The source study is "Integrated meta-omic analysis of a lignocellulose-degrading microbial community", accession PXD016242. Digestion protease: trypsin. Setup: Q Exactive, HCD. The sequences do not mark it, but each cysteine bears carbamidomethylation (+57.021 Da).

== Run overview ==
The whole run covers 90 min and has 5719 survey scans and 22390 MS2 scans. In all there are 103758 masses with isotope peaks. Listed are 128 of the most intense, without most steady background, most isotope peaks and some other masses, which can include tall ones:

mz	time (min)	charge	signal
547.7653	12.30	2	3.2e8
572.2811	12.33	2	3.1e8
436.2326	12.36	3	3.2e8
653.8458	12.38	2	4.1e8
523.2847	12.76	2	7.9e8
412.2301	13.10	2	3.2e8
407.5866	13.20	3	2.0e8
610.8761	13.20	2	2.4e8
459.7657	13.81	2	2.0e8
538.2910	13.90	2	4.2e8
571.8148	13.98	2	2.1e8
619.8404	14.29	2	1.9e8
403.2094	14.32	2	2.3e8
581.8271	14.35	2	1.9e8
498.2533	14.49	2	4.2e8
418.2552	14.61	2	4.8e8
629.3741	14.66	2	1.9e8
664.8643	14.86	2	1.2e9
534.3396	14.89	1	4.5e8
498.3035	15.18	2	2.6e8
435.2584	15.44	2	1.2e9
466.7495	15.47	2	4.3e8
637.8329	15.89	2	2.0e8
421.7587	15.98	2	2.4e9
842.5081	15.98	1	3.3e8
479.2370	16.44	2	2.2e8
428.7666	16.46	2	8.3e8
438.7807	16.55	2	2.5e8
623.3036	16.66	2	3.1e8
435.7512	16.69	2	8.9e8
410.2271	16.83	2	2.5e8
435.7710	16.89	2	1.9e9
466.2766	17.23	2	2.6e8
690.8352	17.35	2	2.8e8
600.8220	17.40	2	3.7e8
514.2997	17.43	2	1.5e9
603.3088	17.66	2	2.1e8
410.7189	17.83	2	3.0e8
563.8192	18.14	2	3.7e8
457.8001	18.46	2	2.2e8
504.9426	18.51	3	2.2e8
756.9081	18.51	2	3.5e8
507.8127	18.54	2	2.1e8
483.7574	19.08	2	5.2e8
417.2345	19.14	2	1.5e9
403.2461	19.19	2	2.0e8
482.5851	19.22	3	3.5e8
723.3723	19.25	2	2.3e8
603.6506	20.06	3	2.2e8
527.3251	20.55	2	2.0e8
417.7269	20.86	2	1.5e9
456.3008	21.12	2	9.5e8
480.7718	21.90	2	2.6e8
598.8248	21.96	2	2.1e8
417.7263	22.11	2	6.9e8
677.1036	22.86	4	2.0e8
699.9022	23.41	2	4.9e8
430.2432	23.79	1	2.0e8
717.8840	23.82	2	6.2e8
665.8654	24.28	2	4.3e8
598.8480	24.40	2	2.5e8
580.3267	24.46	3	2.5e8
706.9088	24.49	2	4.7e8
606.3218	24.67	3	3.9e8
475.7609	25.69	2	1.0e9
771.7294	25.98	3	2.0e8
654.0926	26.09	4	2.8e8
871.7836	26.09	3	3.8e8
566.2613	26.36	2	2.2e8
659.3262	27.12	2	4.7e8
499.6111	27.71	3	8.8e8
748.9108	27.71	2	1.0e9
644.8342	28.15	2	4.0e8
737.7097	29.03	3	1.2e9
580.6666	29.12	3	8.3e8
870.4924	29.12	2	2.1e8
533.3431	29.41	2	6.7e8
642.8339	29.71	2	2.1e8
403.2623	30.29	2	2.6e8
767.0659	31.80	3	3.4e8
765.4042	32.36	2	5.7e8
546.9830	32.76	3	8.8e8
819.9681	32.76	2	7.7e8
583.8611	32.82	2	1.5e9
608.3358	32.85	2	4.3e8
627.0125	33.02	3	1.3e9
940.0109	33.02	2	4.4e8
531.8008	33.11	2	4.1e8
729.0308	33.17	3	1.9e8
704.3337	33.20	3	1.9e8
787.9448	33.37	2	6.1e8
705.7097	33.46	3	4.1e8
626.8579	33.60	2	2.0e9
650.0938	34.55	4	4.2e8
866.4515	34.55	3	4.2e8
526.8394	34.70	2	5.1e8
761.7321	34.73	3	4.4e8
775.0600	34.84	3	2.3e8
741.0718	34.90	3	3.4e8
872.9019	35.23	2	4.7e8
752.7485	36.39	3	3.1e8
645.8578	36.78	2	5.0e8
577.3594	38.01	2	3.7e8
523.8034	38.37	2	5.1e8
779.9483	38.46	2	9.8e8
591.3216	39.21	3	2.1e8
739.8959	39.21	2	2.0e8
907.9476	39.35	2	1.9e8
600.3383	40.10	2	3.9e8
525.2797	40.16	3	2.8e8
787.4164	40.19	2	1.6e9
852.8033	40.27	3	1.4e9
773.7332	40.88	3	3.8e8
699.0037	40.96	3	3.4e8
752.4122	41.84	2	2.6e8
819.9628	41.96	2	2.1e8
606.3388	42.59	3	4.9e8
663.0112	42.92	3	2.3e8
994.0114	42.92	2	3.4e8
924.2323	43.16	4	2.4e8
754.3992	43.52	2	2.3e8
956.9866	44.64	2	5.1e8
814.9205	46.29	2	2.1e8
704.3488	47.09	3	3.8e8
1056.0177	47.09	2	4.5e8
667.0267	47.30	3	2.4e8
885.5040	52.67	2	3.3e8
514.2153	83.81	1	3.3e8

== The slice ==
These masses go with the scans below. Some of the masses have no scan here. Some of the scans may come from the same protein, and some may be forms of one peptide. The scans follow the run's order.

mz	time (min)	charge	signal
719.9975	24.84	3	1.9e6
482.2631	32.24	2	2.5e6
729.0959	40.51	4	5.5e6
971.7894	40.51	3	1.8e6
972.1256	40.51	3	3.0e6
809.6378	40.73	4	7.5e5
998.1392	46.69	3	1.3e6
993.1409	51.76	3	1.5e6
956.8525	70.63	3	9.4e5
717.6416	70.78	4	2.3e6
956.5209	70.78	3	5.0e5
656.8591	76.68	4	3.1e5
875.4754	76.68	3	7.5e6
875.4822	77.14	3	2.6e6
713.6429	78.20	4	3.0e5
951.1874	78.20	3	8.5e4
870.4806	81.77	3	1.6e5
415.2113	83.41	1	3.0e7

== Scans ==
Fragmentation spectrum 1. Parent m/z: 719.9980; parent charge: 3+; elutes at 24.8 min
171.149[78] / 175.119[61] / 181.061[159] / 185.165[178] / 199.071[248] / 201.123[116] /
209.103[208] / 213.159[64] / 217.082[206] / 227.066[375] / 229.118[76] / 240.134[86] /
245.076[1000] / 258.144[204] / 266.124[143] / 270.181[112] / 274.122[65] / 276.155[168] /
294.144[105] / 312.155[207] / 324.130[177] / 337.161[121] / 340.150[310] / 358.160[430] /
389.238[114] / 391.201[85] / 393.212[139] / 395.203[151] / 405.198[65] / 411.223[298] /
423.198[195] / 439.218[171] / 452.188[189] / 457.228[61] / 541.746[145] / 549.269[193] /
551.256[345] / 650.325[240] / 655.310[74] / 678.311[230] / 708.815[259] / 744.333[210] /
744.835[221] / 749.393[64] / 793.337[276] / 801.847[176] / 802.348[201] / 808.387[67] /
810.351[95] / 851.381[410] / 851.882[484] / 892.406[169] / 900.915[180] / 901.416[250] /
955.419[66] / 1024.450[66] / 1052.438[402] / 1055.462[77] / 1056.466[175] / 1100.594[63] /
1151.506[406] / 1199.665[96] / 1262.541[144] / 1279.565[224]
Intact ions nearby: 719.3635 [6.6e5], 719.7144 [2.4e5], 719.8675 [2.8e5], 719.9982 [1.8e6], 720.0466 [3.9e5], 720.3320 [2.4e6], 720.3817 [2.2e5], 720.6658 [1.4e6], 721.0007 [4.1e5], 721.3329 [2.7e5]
Interpreted peaks: 185.165 (internal LV-CO), 201.123 (internal DL-CO), 209.103 (internal AH), 213.159 (internal LV), 217.082 (a2+), 227.066 (b2-H2O+), 229.118 (internal DL), 245.076 (b2+), 258.144 (y2-H2O+), 266.124 (internal HQ), 274.122 (internal CL), 276.155 (y2+), 324.130 (internal DAH), 337.161 (internal AHQ), 340.150 (b3-H2O+), 358.160 (b3+), 389.238 (y3+), 423.198 (internal VDAH), 439.218 (b4-H2O+), 452.188 (internal DAHQ), 457.228 (b4+), 549.269 (y4+), 678.311 (y5+), 708.815 (y11++), 744.333 (y12++), 744.835 (y12++ 13C), 793.337 (y6+), 801.847 (y13++), 802.348 (y13++ 13C), 851.381 (y14++), 851.882 (y14++ 13C), 892.406 (y7+), 900.915 (y15++), 901.416 (y15++ 13C), 1052.438 (y8+), 1151.506 (y9+), 1262.541 (y10-NH3+), 1279.565 (y10+)
Putative peptide: EDLVVDAHQVCVDECLEK
Certainty: confident
Runners-up: n/a
Source protein: H(2):CoB-CoM heterodisulfide,ferredoxin reductase subunit B (hdrB, O27907, Methanothermobacter thermautotrophicus)

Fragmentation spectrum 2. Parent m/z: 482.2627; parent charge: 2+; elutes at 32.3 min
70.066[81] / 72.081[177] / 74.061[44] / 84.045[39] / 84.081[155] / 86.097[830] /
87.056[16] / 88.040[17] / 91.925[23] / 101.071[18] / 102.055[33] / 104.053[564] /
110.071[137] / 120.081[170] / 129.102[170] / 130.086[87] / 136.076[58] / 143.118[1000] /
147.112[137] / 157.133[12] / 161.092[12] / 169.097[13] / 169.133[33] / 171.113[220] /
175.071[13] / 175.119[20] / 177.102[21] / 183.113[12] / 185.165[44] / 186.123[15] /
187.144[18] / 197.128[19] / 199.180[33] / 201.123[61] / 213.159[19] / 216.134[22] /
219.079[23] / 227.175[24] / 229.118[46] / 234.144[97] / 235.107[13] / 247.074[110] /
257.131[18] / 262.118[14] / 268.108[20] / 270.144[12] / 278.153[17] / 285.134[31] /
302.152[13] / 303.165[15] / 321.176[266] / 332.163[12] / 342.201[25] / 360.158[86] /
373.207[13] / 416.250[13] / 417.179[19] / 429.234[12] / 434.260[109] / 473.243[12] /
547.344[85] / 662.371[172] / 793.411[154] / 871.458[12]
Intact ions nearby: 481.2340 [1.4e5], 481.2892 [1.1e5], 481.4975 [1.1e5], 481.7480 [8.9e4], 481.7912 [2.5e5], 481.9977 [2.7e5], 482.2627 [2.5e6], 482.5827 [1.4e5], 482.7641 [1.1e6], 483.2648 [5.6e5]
Interpreted peaks: 84.081 (Imm-K-NH3), 86.097 (Imm-L/I), 88.040 (Imm-D), 104.053 (Imm-M), 129.102 (y1-H2O+), 130.086 (y1-NH3+), 143.118 (a2+), 147.112 (y1+), 171.113 (b2+), 175.071 (internal SS), 183.113 (internal IS-H2O), 199.180 (internal II-CO), 201.123 (internal IS), 216.134 (y2-H2O+), 219.079 (internal MD-CO), 227.175 (internal II), 229.118 (internal DI), 234.144 (y2+), 247.074 (internal MD), 302.152 (b3+), 303.165 (y3-H2O+), 321.176 (y3+), 342.201 (internal DII), 360.158 (internal LMD), 416.250 (y4-H2O+), 417.179 (b4+), 429.234 (internal DIIS), 434.260 (y4+), 473.243 (internal LMDI), 547.344 (y5+), 662.371 (y6+), 793.411 (y7+)
Putative peptide: GLMDIISSK
Certainty: confident
Runners-up: n/a
Source protein: Uncharacterized protein (Cthe_0411, A3DCH0, Acetivibrio thermocellus)

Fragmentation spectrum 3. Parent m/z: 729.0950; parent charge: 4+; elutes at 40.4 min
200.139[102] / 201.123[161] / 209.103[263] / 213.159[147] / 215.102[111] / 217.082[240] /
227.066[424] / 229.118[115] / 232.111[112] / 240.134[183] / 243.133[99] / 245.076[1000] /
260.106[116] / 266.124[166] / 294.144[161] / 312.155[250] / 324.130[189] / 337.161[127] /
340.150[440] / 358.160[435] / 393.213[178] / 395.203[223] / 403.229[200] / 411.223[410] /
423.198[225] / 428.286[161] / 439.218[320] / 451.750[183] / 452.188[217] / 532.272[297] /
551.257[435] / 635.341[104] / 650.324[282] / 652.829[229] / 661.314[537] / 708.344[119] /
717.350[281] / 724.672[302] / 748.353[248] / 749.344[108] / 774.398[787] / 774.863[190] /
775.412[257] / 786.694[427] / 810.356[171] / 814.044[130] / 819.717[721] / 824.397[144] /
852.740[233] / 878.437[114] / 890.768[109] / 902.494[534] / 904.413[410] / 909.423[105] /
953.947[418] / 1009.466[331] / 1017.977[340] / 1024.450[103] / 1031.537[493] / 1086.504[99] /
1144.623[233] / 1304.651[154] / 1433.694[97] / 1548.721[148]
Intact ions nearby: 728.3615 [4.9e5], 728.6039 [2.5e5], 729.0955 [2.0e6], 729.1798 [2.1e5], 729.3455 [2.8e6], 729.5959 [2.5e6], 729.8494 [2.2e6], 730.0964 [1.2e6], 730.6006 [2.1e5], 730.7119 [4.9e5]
Compared with scan 1, the neutral mass is about 755.38 Da heavier. Shared peaks include scan 1's b2+ and b3+. Moved by the same mass: scan 1's y2+ to 1031.537 (y8+ here), y3+ to 1144.623 (y9+ here), y4+ to 1304.651 (y10+ here), y5+ to 1433.694 (y11+ here), y6+ to 1548.721 (y12+ here).
Interpreted peaks: 201.123 (internal DL-CO), 209.103 (internal AH), 213.159 (internal LV), 215.102 (internal VD), 217.082 (a2+), 227.066 (b2-H2O+), 229.118 (internal DL), 232.111 (internal VC-CO), 243.133 (internal LE), 245.076 (b2+), 260.106 (internal VC), 266.124 (internal HQ), 324.130 (internal DAH), 337.161 (internal AHQ), 340.150 (b3-H2O+), 358.160 (b3+), 403.229 (y3+), 423.198 (internal VDAH), 439.218 (b4-H2O+), 451.750 (y7++), 452.188 (internal DAHQ), 532.272 (y4+), 652.829 (y10++), 661.314 (y5+), 708.344 (y11-H2O++), 717.350 (y11++), 724.672 (y17+++), 748.353 (y18+++), 774.398 (y6+), 774.863 (y12++), 786.694 (y19+++), 819.717 (y20+++), 824.397 (y13++), 852.740 (y21+++), 902.494 (y7+), 904.413 (y14++), 953.947 (y15++), 1009.466 (y16-NH3++), 1017.977 (y16++), 1031.537 (y8+), 1086.504 (y17++), 1144.623 (y9+), 1304.651 (y10+), 1433.694 (y11+), 1548.721 (y12+)
Putative peptide: EDLVVDAHQVCVDECLEKLEELDR
Certainty: confident
Runners-up: n/a
Source protein: H(2):CoB-CoM heterodisulfide,ferredoxin reductase subunit B (hdrB, O27907, Methanothermobacter thermautotrophicus)

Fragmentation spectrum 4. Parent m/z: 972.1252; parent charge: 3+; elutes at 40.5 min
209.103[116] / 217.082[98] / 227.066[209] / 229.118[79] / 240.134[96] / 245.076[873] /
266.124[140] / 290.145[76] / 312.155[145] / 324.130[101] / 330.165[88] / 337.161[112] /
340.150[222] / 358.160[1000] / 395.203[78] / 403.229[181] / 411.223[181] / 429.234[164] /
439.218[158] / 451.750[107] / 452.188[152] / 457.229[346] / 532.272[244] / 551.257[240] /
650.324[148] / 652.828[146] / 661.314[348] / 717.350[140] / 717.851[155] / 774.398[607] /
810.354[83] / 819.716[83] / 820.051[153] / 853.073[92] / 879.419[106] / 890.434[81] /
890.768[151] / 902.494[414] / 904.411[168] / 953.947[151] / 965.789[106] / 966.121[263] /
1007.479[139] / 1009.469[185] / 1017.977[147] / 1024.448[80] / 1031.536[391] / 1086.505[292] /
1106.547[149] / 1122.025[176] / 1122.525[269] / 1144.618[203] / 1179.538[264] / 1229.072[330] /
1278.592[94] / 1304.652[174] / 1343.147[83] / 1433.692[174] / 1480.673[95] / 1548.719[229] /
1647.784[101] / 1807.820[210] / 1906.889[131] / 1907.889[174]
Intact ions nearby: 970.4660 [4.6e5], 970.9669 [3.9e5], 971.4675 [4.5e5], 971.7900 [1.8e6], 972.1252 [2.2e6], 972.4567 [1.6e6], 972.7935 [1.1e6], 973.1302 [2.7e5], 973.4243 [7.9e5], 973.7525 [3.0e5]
Interpreted peaks: 209.103 (internal AH), 217.082 (a2+), 227.066 (b2-H2O+), 229.118 (internal DL), 245.076 (b2+), 266.124 (internal HQ), 290.145 (y2+), 324.130 (internal DAH), 330.165 (a3+), 337.161 (internal AHQ), 340.150 (b3-H2O+), 358.160 (b3+), 403.229 (y3+), 429.234 (a4+), 439.218 (b4-H2O+), 451.750 (y7++), 452.188 (internal DAHQ), 457.229 (b4+), 532.272 (y4+), 652.828 (y10++), 661.314 (y5+), 717.350 (y11++), 717.851 (y11++ 13C), 774.398 (y6+), 879.419 (b8+), 890.434 (y22+++), 890.768 (y22+++ 13C), 902.494 (y7+), 904.411 (y14++), 953.947 (y15++), 965.789 (precursor-H2O+++), 966.121 (precursor-NH3+++), 1007.479 (b9+), 1009.469 (y16-NH3++), 1017.977 (y16++), 1031.536 (y8+), 1086.505 (y17++), 1106.547 (b10+), 1122.025 (y18++), 1122.525 (y18++ 13C), 1144.618 (y9+), 1179.538 (y19++), 1229.072 (y20++), 1304.652 (y10+), 1433.692 (y11+), 1480.673 (b13+), 1548.719 (y12+), 1647.784 (y13+), 1807.820 (y14+), 1906.889 (y15+), 1907.889 (y15+ 13C)
Putative peptide: EDLVVDAHQVCVDECLEKLEELDR isolated at M+1
Certainty: confident
Runners-up: n/a
Source protein: H(2):CoB-CoM heterodisulfide,ferredoxin reductase subunit B (hdrB, O27907, Methanothermobacter thermautotrophicus)

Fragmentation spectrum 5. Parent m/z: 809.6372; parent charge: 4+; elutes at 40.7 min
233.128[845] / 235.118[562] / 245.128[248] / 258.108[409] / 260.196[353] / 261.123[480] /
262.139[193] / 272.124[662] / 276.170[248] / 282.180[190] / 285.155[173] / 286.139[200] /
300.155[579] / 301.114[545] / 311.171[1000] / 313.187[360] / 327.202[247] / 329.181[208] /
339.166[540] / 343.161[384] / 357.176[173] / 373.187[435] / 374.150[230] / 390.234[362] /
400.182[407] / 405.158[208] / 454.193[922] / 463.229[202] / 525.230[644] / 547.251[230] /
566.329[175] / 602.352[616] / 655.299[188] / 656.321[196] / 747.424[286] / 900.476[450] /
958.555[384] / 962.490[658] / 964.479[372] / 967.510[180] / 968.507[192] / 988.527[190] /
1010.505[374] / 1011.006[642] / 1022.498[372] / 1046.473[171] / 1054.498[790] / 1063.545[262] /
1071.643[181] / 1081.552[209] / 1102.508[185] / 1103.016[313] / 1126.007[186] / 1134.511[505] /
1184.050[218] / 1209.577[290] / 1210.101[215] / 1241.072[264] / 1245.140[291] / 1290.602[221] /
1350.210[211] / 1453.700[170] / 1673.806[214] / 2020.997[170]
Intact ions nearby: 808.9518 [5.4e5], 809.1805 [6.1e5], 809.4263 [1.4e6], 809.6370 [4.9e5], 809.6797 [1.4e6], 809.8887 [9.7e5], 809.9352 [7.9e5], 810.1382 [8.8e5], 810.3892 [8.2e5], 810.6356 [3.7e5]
Interpreted peaks: 258.108 (b3+), 262.139 (y2+), 272.124 (internal GVD), 285.155 (internal VGQ), 286.139 (internal VDA), 300.155 (internal DAI), 313.187 (internal VNV), 327.202 (internal IVN), 329.181 (a4+), 339.166 (b4-H2O+), 343.161 (internal AGVD), 357.176 (b4+), 374.150 (internal NVC), 390.234 (y3+), 400.182 (internal DVGQ), 405.158 (internal CPF), 454.193 (b5-H2O+), 525.230 (b6-H2O+), 655.299 (internal PFCHL), 656.321 (b7+), 900.476 (y8-CH4SO+), 964.479 (y8+), 968.507 (b10+), 1022.498 (y17-CH4SO++), 1054.498 (y17++), 1063.545 (y9+), 1102.508 (y18-CH4SO++), 1103.016 (y18-CH4SO++ 13C), 1126.007 (y18-NH3++), 1134.511 (y18++), 1184.050 (y19++), 1241.072 (y20++), 1290.602 (y21++), 1453.700 (y12+)
Putative peptide: EAGVDAIVNVCPFCHLQFDVGQM[+15.9949]EIKDK
Certainty: fairly confident
Runners-up: n/a
Source protein: H(2):CoB-CoM heterodisulfide,ferredoxin reductase subunit B (hdrB, O27907, Methanothermobacter thermautotrophicus)

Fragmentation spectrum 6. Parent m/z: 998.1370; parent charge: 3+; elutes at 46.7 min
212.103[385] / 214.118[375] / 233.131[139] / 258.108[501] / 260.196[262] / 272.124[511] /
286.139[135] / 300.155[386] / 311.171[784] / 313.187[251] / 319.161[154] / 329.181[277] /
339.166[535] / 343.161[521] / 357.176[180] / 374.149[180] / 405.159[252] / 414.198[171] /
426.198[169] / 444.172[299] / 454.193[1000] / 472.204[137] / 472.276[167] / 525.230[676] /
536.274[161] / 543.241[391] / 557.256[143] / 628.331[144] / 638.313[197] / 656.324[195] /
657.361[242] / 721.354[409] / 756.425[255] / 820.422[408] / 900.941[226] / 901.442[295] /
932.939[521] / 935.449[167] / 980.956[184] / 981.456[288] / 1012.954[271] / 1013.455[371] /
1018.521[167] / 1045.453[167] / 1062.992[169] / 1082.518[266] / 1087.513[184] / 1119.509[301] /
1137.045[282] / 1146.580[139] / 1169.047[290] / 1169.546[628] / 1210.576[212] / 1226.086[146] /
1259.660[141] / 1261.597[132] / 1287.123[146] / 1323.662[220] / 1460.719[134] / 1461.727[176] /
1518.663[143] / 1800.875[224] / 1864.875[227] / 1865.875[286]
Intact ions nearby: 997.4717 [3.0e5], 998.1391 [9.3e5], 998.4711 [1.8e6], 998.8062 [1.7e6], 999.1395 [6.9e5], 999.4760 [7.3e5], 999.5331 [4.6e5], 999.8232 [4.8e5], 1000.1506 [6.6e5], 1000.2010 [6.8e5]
Compared with scan 5, the neutral mass is about 243.13 Da lighter. The peaks in common include that scan's b3+, b4+ and b7+. Moved by the same mass, divided by the ion's charge: scan 5's y8+ to 721.354 (y6+ here), y9+ to 820.422 (y7+ here), y12+ to 1210.576 (y10+ here), y17++ to 932.939 (y15++ here), y18++ to 1012.954 (y16++ here).
Interpreted peaks: 214.118 (internal VN), 258.108 (b3+), 260.196 (y2+), 272.124 (internal GVD), 286.139 (internal VDA), 300.155 (internal DAI), 313.187 (internal VNV), 329.181 (a4+), 339.166 (b4-H2O+), 343.161 (internal AGVD), 357.176 (b4+), 374.149 (internal NVC), 405.159 (internal CPF), 454.193 (b5-H2O+), 472.204 (b5+), 472.276 (y4-CH4SO+), 525.230 (b6-H2O+), 536.274 (y4+), 543.241 (b6+), 628.331 (a7+), 638.313 (b7-H2O+), 656.324 (b7+), 721.354 (y6+), 756.425 (y7-CH4SO+), 820.422 (y7+), 900.941 (y15-CH4SO++), 901.442 (y15-CH4SO++ 13C), 932.939 (y15++), 935.449 (y8+), 980.956 (y16-CH4SO++), 981.456 (y16-CH4SO++ 13C), 1012.954 (y16++), 1013.455 (y16++ 13C), 1018.521 (y9-CH4SO+), 1082.518 (y9+), 1087.513 (y18-CH4SO++), 1119.509 (y18++), 1137.045 (y19-CH4SO++), 1146.580 (y10-CH4SO+), 1169.047 (y19++), 1169.546 (y19++ 13C), 1210.576 (y10+), 1259.660 (y11-CH4SO+), 1323.662 (y11+), 1460.719 (y12+), 1461.727 (y12+ 13C), 1800.875 (y15-CH4SO+), 1864.875 (y15+), 1865.875 (y15+ 13C)
Putative peptide: EAGVDAIVNVCPFCHLQFDVGQM[+15.9949]EIK
Certainty: confident
Runners-up: n/a
Source protein: H(2):CoB-CoM heterodisulfide,ferredoxin reductase subunit B (hdrB, O27907, Methanothermobacter thermautotrophicus)

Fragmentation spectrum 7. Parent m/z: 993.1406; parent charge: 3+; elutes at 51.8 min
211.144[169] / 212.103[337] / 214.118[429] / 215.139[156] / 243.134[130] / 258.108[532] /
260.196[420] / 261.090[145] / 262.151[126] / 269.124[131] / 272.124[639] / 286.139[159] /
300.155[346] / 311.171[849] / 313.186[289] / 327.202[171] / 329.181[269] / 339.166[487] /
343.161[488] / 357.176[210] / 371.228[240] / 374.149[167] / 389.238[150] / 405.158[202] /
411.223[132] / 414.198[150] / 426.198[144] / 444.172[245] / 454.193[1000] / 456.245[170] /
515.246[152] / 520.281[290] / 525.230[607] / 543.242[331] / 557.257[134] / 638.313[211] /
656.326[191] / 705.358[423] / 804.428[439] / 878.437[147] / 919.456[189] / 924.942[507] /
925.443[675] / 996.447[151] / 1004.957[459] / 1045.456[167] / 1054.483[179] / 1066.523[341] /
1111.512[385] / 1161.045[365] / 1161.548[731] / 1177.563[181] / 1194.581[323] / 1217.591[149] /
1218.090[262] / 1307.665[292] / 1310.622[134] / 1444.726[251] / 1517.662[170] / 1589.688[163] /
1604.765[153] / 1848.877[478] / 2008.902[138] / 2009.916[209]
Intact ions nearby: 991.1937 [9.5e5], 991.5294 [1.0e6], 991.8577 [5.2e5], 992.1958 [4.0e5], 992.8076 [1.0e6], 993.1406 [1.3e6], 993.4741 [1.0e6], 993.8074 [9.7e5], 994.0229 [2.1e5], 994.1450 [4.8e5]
Interpreted peaks: 214.118 (internal VN), 215.139 (internal EI-CO), 243.134 (internal EI), 258.108 (b3+), 260.196 (y2+), 261.090 (internal ME), 272.124 (internal GVD), 286.139 (internal VDA), 300.155 (internal DAI), 313.186 (internal VNV), 327.202 (internal IVN), 329.181 (a4+), 339.166 (b4-H2O+), 343.161 (internal AGVD), 357.176 (b4+), 371.228 (y3-H2O+), 374.149 (internal NVC), 389.238 (y3+), 405.158 (internal CPF), 454.193 (b5-H2O+), 515.246 (a6+), 520.281 (y4+), 525.230 (b6-H2O+), 543.242 (b6+), 638.313 (b7-H2O+), 656.326 (b7+), 705.358 (y6+), 804.428 (y7+), 919.456 (y8+), 924.942 (y15++), 925.443 (y15++ 13C), 996.447 (y16-NH3++), 1004.957 (y16++), 1054.483 (y17++), 1066.523 (y9+), 1111.512 (y18++), 1161.045 (y19++), 1161.548 (y19++ 13C), 1177.563 (y10-NH3+), 1194.581 (y10+), 1217.591 (y20++), 1218.090 (y20++ 13C), 1307.665 (y11+), 1310.622 (y22++), 1444.726 (y12+), 1604.765 (y13+), 1848.877 (y15+), 2008.902 (y16+), 2009.916 (y16+ 13C)
Putative peptide: EAGVDAIVNVCPFCHLQFDVGQMEIK isolated at M+1
Certainty: confident
Runners-up: n/a
Source protein: H(2):CoB-CoM heterodisulfide,ferredoxin reductase subunit B (hdrB, O27907, Methanothermobacter thermautotrophicus)

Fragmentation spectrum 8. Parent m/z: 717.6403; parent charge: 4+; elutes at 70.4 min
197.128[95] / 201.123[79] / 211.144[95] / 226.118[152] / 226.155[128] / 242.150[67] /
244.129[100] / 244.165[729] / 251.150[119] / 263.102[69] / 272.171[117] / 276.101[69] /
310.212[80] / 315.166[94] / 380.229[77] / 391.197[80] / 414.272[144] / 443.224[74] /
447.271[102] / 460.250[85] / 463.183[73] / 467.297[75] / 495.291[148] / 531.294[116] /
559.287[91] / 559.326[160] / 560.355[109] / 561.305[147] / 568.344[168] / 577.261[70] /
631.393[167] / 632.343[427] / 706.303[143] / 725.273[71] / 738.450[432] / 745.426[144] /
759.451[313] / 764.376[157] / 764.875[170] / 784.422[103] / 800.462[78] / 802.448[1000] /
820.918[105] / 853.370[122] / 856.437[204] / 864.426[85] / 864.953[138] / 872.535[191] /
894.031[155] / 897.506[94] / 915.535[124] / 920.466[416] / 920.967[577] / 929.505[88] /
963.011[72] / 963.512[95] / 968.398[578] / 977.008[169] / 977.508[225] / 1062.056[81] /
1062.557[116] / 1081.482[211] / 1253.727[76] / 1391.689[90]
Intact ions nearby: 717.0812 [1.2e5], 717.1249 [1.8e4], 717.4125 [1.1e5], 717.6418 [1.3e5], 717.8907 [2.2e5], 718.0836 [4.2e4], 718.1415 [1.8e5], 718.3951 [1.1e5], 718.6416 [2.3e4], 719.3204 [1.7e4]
Interpreted peaks: 197.128 (internal PV), 211.144 (internal IP), 226.118 (b2-H2O+), 226.155 (y2-H2O+), 242.150 (internal QL), 244.129 (b2+), 244.165 (y2+), 251.150 (internal LH), 263.102 (internal FD), 276.101 (internal AM[+15.9949]G), 310.212 (internal IPV), 391.197 (b3+), 414.272 (y4+), 447.271 (internal PVLH), 463.183 (internal FGEE), 560.355 (internal PVLHL), 561.305 (y5+), 568.344 (y6-CH4SO+), 577.261 (b5+), 631.393 (internal PVLHLA), 632.343 (y6+), 706.303 (b6+), 738.450 (y8-CH4SO+), 745.426 (y7+), 764.376 (b13++), 764.875 (b13++ 13C), 802.448 (y8+), 820.918 (b14++), 853.370 (b7+), 856.437 (b15++), 894.031 (y17++), 915.535 (y9+), 920.466 (b16++), 920.967 (b16++ 13C), 968.398 (b8+), 977.008 (b17++), 977.508 (b17++ 13C), 1062.056 (b19++), 1062.557 (b19++ 13C), 1081.482 (b9+)
Putative peptide: DKFGEEFDIPVLHLAQLLGLAM[+15.9949]GLPK
Certainty: confident
Runners-up: n/a
Source protein: H(2):CoB-CoM heterodisulfide,ferredoxin reductase subunit B (hdrB, O27907, Methanothermobacter thermautotrophicus)

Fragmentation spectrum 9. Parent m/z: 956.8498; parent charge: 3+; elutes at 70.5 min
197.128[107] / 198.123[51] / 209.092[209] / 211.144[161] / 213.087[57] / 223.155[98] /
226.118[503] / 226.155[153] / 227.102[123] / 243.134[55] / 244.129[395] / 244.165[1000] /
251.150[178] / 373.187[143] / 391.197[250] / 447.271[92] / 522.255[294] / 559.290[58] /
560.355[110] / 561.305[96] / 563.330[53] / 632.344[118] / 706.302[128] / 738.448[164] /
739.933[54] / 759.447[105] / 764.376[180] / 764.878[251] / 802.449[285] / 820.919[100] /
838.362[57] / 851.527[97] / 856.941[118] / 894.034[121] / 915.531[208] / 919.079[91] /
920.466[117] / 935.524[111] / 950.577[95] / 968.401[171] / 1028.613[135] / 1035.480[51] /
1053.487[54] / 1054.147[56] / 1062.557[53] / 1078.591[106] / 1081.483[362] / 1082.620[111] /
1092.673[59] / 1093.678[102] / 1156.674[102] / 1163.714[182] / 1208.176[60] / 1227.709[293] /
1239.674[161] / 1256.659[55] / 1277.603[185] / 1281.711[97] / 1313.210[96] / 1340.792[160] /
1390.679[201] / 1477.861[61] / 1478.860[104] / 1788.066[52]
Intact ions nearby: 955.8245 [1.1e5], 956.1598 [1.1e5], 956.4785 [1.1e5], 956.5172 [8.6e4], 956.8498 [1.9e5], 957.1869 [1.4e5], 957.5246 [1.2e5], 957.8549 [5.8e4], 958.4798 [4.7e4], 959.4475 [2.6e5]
Interpreted peaks: 197.128 (internal PV), 211.144 (internal IP), 223.155 (internal LH-CO), 226.118 (b2-H2O+), 226.155 (y2-H2O+), 227.102 (b2-NH3+), 244.129 (b2+), 244.165 (y2+), 251.150 (internal LH), 373.187 (b3-H2O+), 391.197 (b3+), 447.271 (internal PVLH), 560.355 (internal PVLHL), 561.305 (y5+), 632.344 (y6+), 706.302 (b6+), 738.448 (y8-CH4SO+), 764.376 (b13++), 764.878 (b13++ 13C), 802.449 (y8+), 820.919 (b14++), 894.034 (y17++), 915.531 (y9+), 920.466 (b16++), 950.577 (y18++), 968.401 (b8+), 1028.613 (y10+), 1053.487 (a9+), 1081.483 (b9+), 1092.673 (y11-CH4SO+), 1093.678 (y11-CH4SO+ 13C), 1156.674 (y11+), 1163.714 (y12-CH4SO+), 1227.709 (y12+), 1277.603 (b11+), 1340.792 (y13+), 1390.679 (b12+), 1477.861 (y14+), 1478.860 (y14+ 13C)
Putative peptide: DKFGEEFDIPVLHLAQLLGLAM[+15.9949]GLPK isolated at M+1
Certainty: fairly confident
Runners-up: n/a
Source protein: H(2):CoB-CoM heterodisulfide,ferredoxin reductase subunit B (hdrB, O27907, Methanothermobacter thermautotrophicus)

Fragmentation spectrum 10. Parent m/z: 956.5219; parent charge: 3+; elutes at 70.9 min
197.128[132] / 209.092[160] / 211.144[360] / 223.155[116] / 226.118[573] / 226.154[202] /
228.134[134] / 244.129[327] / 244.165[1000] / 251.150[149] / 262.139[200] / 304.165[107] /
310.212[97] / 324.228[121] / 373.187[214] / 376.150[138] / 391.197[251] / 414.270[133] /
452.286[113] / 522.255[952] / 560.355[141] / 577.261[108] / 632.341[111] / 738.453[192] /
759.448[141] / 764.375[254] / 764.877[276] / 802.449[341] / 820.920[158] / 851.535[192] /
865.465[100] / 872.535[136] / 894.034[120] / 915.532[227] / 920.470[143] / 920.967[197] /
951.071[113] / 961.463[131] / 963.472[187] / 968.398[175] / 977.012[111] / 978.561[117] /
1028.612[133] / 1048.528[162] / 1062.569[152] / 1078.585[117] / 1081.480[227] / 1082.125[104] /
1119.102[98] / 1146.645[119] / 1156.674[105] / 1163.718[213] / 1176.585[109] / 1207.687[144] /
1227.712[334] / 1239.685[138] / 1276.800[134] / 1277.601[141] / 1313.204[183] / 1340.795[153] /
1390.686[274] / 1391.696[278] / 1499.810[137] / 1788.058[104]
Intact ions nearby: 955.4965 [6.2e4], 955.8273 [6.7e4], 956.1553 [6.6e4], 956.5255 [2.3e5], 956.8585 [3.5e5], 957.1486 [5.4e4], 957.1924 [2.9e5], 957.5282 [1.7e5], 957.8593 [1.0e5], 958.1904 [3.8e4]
The same neutral mass as scan 8, at another charge and at about the same time. Shared peaks include that scan's b16++, b17++, y2+, y4+, y6+, y8+, y9+ and y17++.
Interpreted peaks: 197.128 (internal PV), 211.144 (internal IP), 223.155 (internal LH-CO), 226.118 (b2-H2O+), 226.154 (y2-H2O+), 244.129 (b2+), 244.165 (y2+), 251.150 (internal LH), 310.212 (internal IPV), 373.187 (b3-H2O+), 391.197 (b3+), 414.270 (y4+), 560.355 (internal PVLHL), 577.261 (b5+), 632.341 (y6+), 738.453 (y8-CH4SO+), 764.375 (b13++), 764.877 (b13++ 13C), 802.449 (y8+), 820.920 (b14++), 851.535 (y9-CH4SO+), 894.034 (y17++), 915.532 (y9+), 920.470 (b16++), 920.967 (b16++ 13C), 968.398 (b8+), 977.012 (b17++), 1028.612 (y10+), 1081.480 (b9+), 1156.674 (y11+), 1163.718 (y12-CH4SO+), 1227.712 (y12+), 1276.800 (y13-CH4SO+), 1277.601 (b11+), 1340.795 (y13+), 1390.686 (b12+), 1391.696 (b12+ 13C)
Putative peptide: DKFGEEFDIPVLHLAQLLGLAM[+15.9949]GLPK
Certainty: confident
Runners-up: n/a
Source protein: H(2):CoB-CoM heterodisulfide,ferredoxin reductase subunit B (hdrB, O27907, Methanothermobacter thermautotrophicus)

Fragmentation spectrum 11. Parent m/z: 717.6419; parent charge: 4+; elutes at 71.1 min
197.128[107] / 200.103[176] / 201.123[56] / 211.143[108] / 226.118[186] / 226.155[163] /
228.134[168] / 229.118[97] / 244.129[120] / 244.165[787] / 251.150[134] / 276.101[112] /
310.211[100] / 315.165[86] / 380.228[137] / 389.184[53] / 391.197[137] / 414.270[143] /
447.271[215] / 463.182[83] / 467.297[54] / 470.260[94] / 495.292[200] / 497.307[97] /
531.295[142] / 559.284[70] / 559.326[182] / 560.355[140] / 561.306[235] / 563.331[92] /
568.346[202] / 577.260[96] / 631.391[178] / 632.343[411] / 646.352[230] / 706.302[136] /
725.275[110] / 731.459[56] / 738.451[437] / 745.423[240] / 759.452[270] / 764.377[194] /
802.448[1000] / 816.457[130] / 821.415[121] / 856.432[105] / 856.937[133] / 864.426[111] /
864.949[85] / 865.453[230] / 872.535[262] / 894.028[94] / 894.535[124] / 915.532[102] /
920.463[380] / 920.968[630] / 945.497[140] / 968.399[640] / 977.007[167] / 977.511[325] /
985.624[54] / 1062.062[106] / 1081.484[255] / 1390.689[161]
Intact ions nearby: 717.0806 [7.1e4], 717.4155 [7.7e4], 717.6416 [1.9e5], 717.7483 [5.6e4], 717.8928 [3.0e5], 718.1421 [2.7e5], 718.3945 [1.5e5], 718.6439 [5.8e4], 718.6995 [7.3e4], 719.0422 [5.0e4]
Same neutral mass as scan 10, at another charge and at about the same time. Shared peaks include scan 10's b16++, b17++, y2+, y4+, y6+, y8+, y9+ and y17++.
Interpreted peaks: 197.128 (internal PV), 200.103 (internal AQ), 201.123 (internal DI-CO), 211.143 (internal IP), 226.118 (b2-H2O+), 226.155 (y2-H2O+), 229.118 (internal DI), 244.129 (b2+), 244.165 (y2+), 251.150 (internal LH), 276.101 (internal AM[+15.9949]G), 310.211 (internal IPV), 389.184 (internal GLAM[+15.9949]), 391.197 (b3+), 414.270 (y4+), 447.271 (internal PVLH), 463.182 (internal FGEE), 497.307 (y5-CH4SO+), 560.355 (internal PVLHL), 561.306 (y5+), 568.346 (y6-CH4SO+), 577.260 (b5+), 631.391 (internal PVLHLA), 632.343 (y6+), 706.302 (b6+), 738.451 (y8-CH4SO+), 745.423 (y7+), 764.377 (b13++), 802.448 (y8+), 856.432 (b15++), 856.937 (b15++ 13C), 894.028 (y17++), 894.535 (y17++ 13C), 915.532 (y9+), 920.463 (b16++), 920.968 (b16++ 13C), 968.399 (b8+), 977.007 (b17++), 977.511 (b17++ 13C), 1062.062 (b19++), 1081.484 (b9+), 1390.689 (b12+)
Putative peptide: DKFGEEFDIPVLHLAQLLGLAM[+15.9949]GLPK
Certainty: confident
Runners-up: n/a
Source protein: H(2):CoB-CoM heterodisulfide,ferredoxin reductase subunit B (hdrB, O27907, Methanothermobacter thermautotrophicus)

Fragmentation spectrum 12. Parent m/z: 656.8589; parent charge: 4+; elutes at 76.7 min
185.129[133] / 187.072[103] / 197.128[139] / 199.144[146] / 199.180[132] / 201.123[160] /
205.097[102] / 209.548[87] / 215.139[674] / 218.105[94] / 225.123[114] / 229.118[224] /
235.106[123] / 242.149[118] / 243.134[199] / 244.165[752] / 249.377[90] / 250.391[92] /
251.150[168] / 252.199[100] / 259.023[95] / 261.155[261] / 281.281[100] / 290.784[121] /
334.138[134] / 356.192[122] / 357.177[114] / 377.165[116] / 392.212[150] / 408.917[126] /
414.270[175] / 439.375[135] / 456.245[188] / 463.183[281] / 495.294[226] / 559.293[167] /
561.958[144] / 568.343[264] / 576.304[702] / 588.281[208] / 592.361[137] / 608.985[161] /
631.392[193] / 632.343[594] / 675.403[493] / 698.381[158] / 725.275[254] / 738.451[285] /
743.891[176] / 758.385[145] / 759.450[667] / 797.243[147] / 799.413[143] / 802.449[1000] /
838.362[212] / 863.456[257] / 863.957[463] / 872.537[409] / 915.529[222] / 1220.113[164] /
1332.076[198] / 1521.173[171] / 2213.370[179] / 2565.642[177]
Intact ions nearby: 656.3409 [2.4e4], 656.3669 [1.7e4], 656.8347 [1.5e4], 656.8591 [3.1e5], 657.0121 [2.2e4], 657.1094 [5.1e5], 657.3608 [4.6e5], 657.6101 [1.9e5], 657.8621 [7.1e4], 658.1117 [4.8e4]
Relative to scan 8, this peptide measures about 243.13 Da lighter. The peaks in common include scan 8's y2+, y4+, y6+, y8+ and y9+. Moved by the same mass: that scan's b5+ to 334.138 (b3+ here), b6+ to 463.183 (b4+ here), b8+ to 725.275 (b6+ here), b9+ to 838.362 (b7+ here).
Interpreted peaks: 205.097 (b2+), 242.149 (internal GLA), 244.165 (y2+), 334.138 (b3+), 414.270 (y4+), 463.183 (b4+), 568.343 (y6-CH4SO+), 631.392 (internal PVLHLA), 632.343 (y6+), 725.275 (b6+), 738.451 (y8-CH4SO+), 802.449 (y8+), 838.362 (b7+), 915.529 (y9+)
Putative peptide: FGEEFDIPVLHLAQLLGLAM[+15.9949]GLPK
Certainty: fairly confident
Runners-up: n/a
Source protein: H(2):CoB-CoM heterodisulfide,ferredoxin reductase subunit B (hdrB, O27907, Methanothermobacter thermautotrophicus)

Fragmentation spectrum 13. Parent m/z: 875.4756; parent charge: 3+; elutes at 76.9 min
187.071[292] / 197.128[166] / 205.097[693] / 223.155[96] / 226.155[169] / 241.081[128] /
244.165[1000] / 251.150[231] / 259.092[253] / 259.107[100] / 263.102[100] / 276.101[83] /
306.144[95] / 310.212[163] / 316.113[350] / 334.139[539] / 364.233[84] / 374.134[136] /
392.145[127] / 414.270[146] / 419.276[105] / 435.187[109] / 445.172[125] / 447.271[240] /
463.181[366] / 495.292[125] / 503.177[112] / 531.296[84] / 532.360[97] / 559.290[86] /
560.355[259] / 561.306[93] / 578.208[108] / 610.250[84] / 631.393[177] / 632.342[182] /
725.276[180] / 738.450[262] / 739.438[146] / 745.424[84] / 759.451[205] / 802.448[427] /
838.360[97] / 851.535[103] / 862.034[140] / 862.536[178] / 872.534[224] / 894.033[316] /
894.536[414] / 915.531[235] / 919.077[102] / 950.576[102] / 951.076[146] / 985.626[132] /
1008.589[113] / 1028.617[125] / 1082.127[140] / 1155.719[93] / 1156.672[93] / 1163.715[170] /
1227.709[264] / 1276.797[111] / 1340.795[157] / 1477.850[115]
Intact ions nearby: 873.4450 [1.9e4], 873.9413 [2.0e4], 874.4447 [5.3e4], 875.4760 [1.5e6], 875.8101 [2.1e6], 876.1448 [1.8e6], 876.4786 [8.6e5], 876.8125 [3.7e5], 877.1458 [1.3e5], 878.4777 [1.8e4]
Same neutral mass as scan 12, at another charge and at about the same time. Shared peaks include scan 12's b4+, b6+, b7+, y2+, y4+, y6+, y8+ and y9+.
Interpreted peaks: 187.071 (internal GE), 197.128 (internal PV), 205.097 (b2+), 223.155 (internal LH-CO), 226.155 (y2-H2O+), 241.081 (internal EE-H2O), 244.165 (y2+), 251.150 (internal LH), 259.092 (internal EE), 263.102 (internal FD), 276.101 (internal AM[+15.9949]G), 306.144 (a3+), 310.212 (internal IPV), 316.113 (internal GEE), 334.139 (b3+), 364.233 (internal LHL), 374.134 (internal EFD-H2O), 392.145 (internal EFD), 414.270 (y4+), 435.187 (a4+), 445.172 (b4-H2O+), 447.271 (internal PVLH), 463.181 (b4+), 560.355 (internal PVLHL), 561.306 (y5+), 610.250 (b5+), 631.393 (internal PVLHLA), 632.342 (y6+), 725.276 (b6+), 738.450 (y8-CH4SO+), 745.424 (y7+), 802.448 (y8+), 838.360 (b7+), 851.535 (y9-CH4SO+), 862.034 (y17-CH4SO++), 862.536 (y17-CH4SO++ 13C), 894.033 (y17++), 894.536 (y17++ 13C), 915.531 (y9+), 950.576 (y18++), 951.076 (y18++ 13C), 1028.617 (y10+), 1156.672 (y11+), 1163.715 (y12-CH4SO+), 1227.709 (y12+), 1276.797 (y13-CH4SO+), 1340.795 (y13+), 1477.850 (y14+)
Putative peptide: FGEEFDIPVLHLAQLLGLAM[+15.9949]GLPK
Certainty: confident
Runners-up: n/a
Source protein: H(2):CoB-CoM heterodisulfide,ferredoxin reductase subunit B (hdrB, O27907, Methanothermobacter thermautotrophicus)

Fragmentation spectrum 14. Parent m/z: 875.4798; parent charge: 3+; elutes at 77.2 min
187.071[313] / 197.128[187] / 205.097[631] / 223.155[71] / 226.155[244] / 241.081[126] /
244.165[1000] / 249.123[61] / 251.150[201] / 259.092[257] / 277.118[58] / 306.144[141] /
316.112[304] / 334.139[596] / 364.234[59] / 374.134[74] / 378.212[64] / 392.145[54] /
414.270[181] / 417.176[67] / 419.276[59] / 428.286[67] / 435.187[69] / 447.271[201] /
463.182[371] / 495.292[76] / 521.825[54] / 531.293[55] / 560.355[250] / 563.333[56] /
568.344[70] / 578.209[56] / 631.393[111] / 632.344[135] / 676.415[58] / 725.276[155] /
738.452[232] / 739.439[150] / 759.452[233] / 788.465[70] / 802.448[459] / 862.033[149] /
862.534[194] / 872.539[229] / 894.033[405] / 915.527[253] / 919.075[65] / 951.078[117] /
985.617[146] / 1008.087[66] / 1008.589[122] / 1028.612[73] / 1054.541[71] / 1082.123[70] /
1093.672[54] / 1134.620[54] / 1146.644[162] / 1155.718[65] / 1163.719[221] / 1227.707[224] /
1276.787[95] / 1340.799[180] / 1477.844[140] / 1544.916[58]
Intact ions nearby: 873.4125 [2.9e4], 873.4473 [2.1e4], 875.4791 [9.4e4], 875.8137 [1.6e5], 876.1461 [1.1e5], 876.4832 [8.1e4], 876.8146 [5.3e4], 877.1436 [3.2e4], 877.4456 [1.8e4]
The same neutral mass as scan 12, in a different charge state. Shared peaks include scan 12's b3+, b4+, b6+, y2+, y4+, y6+, y8+ and y9+.
Interpreted peaks: 187.071 (internal GE), 197.128 (internal PV), 205.097 (b2+), 223.155 (internal LH-CO), 226.155 (y2-H2O+), 241.081 (internal EE-H2O), 244.165 (y2+), 249.123 (internal EF-CO), 251.150 (internal LH), 259.092 (internal EE), 277.118 (internal EF), 306.144 (a3+), 316.112 (internal GEE), 334.139 (b3+), 364.234 (internal LHL), 374.134 (internal EFD-H2O), 392.145 (internal EFD), 414.270 (y4+), 435.187 (a4+), 447.271 (internal PVLH), 463.182 (b4+), 560.355 (internal PVLHL), 568.344 (y6-CH4SO+), 631.393 (internal PVLHLA), 632.344 (y6+), 725.276 (b6+), 738.452 (y8-CH4SO+), 802.448 (y8+), 862.033 (y17-CH4SO++), 862.534 (y17-CH4SO++ 13C), 894.033 (y17++), 915.527 (y9+), 1008.087 (y19++), 1008.589 (y19++ 13C), 1028.612 (y10+), 1163.719 (y12-CH4SO+), 1227.707 (y12+), 1340.799 (y13+), 1477.844 (y14+)
Putative peptide: FGEEFDIPVLHLAQLLGLAM[+15.9949]GLPK
Certainty: confident
Runners-up: n/a
Source protein: H(2):CoB-CoM heterodisulfide,ferredoxin reductase subunit B (hdrB, O27907, Methanothermobacter thermautotrophicus)

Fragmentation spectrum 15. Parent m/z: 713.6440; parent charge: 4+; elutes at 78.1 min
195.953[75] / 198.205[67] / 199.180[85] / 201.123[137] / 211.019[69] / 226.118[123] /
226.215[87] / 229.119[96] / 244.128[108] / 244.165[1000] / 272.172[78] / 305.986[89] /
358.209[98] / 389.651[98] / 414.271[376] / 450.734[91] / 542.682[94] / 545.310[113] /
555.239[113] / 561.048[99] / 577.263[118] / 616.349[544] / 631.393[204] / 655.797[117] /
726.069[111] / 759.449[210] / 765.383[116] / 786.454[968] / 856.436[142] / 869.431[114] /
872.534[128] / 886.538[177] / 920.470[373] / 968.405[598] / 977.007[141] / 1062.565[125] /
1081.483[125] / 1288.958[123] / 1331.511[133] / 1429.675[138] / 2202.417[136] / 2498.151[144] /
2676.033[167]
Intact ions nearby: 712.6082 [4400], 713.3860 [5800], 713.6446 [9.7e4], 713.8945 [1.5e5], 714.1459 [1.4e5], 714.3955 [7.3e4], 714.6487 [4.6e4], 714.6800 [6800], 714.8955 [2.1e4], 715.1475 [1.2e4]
Compared with scan 8, the neutral mass is about 15.99 Da lighter. Recurring here: scan 8's b5+, b8+, b9+, b15++, b16++, b17++, y2+ and y4+. Moved by the same mass: scan 8's y5+ to 545.310, y6+ to 616.349, y8+ to 786.454.
Interpreted peaks: 201.123 (internal DI-CO), 226.118 (b2-H2O+), 229.119 (internal DI), 244.128 (b2+), 244.165 (y2+), 414.271 (y4+), 545.310 (y5+), 577.263 (b5+), 616.349 (y6+), 631.393 (internal PVLHLA), 786.454 (y8+), 856.436 (b15++), 920.470 (b16++), 968.405 (b8+), 977.007 (b17++), 1081.483 (b9+)
Putative peptide: DKFGEEFDIPVLHLAQLLGLAMGLPK
Certainty: fairly confident
Runners-up: n/a
Source protein: H(2):CoB-CoM heterodisulfide,ferredoxin reductase subunit B (hdrB, O27907, Methanothermobacter thermautotrophicus)

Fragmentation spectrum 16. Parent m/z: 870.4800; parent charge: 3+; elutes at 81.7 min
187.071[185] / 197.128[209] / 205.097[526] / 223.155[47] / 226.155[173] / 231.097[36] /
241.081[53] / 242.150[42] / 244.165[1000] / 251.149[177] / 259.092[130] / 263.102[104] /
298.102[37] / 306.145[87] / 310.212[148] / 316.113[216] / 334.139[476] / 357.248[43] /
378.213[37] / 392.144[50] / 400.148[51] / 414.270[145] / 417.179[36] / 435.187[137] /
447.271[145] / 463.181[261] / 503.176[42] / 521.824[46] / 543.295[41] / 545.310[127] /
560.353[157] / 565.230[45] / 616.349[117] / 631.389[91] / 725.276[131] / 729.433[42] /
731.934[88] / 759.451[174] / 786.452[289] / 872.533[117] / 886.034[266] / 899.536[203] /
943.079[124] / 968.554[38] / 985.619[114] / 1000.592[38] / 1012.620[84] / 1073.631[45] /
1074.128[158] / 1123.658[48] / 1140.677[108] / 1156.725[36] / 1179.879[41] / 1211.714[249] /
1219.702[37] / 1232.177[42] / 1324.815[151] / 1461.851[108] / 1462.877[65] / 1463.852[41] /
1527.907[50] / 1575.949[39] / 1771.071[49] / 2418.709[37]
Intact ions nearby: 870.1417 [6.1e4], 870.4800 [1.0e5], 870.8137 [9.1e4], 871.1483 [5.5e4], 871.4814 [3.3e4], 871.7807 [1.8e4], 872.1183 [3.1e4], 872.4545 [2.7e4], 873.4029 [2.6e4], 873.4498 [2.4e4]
Interpreted peaks: 187.071 (internal GE), 197.128 (internal PV), 205.097 (b2+), 223.155 (internal LH-CO), 226.155 (y2-H2O+), 231.097 (internal EE-CO), 241.081 (internal EE-H2O), 242.150 (internal QL), 244.165 (y2+), 251.149 (internal LH), 259.092 (internal EE), 263.102 (internal FD), 298.102 (internal GEE-H2O), 306.145 (a3+), 310.212 (internal IPV), 316.113 (internal GEE), 334.139 (b3+), 357.248 (y3+), 392.144 (internal EFD), 414.270 (y4+), 435.187 (a4+), 447.271 (internal PVLH), 463.181 (b4+), 545.310 (y5+), 560.353 (internal PVLHL), 616.349 (y6+), 631.389 (internal PVLHLA), 725.276 (b6+), 729.433 (y7+), 786.452 (y8+), 886.034 (y17++), 899.536 (y9+), 1012.620 (y10+), 1073.631 (y20++), 1074.128 (y20++ 13C), 1123.658 (y11-NH3+), 1140.677 (y11+), 1211.714 (y12+), 1461.851 (y14+), 1771.071 (y17+)
Putative peptide: FGEEFDIPVLHLAQLLGLAMGLPK isolated at M+1
Certainty: confident
Runners-up: n/a
Source protein: H(2):CoB-CoM heterodisulfide,ferredoxin reductase subunit B (hdrB, O27907, Methanothermobacter thermautotrophicus)

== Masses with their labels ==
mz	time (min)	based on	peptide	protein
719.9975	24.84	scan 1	EDLVVDAHQVCVDECLEK	hdrB
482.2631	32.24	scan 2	GLMDIISSK	Uncharacterized protein (A3DCH0)
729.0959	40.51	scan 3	EDLVVDAHQVCVDECLEKLEELDR	hdrB
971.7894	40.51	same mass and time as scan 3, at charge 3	EDLVVDAHQVCVDECLEKLEELDR	hdrB
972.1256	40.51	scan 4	EDLVVDAHQVCVDECLEKLEELDR isolated at M+1	hdrB
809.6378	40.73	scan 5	EAGVDAIVNVCPFCHLQFDVGQM[+15.9949]EIKDK	hdrB
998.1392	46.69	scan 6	EAGVDAIVNVCPFCHLQFDVGQM[+15.9949]EIK	hdrB
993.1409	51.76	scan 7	EAGVDAIVNVCPFCHLQFDVGQMEIK isolated at M+1	hdrB
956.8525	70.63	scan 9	DKFGEEFDIPVLHLAQLLGLAM[+15.9949]GLPK isolated at M+1	hdrB
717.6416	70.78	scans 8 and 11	DKFGEEFDIPVLHLAQLLGLAM[+15.9949]GLPK	hdrB
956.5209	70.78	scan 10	DKFGEEFDIPVLHLAQLLGLAM[+15.9949]GLPK	hdrB
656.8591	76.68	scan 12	FGEEFDIPVLHLAQLLGLAM[+15.9949]GLPK	hdrB
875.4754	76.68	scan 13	FGEEFDIPVLHLAQLLGLAM[+15.9949]GLPK	hdrB
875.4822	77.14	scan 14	FGEEFDIPVLHLAQLLGLAM[+15.9949]GLPK	hdrB
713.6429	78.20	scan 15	DKFGEEFDIPVLHLAQLLGLAMGLPK	hdrB
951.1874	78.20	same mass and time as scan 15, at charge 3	DKFGEEFDIPVLHLAQLLGLAMGLPK	hdrB
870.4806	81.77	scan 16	FGEEFDIPVLHLAQLLGLAMGLPK isolated at M+1	hdrB
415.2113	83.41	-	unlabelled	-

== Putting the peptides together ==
- Scans 1, 3, 4, 5, 6, 7, 8, 9, 10, 11, 12, 13, 14, 15 and 16: 6 peptides of H(2):CoB-CoM heterodisulfide,ferredoxin reductase subunit B (hdrB, O27907, Methanothermobacter thermautotrophicus). These scans cover residues 221-296 of its 302 residues.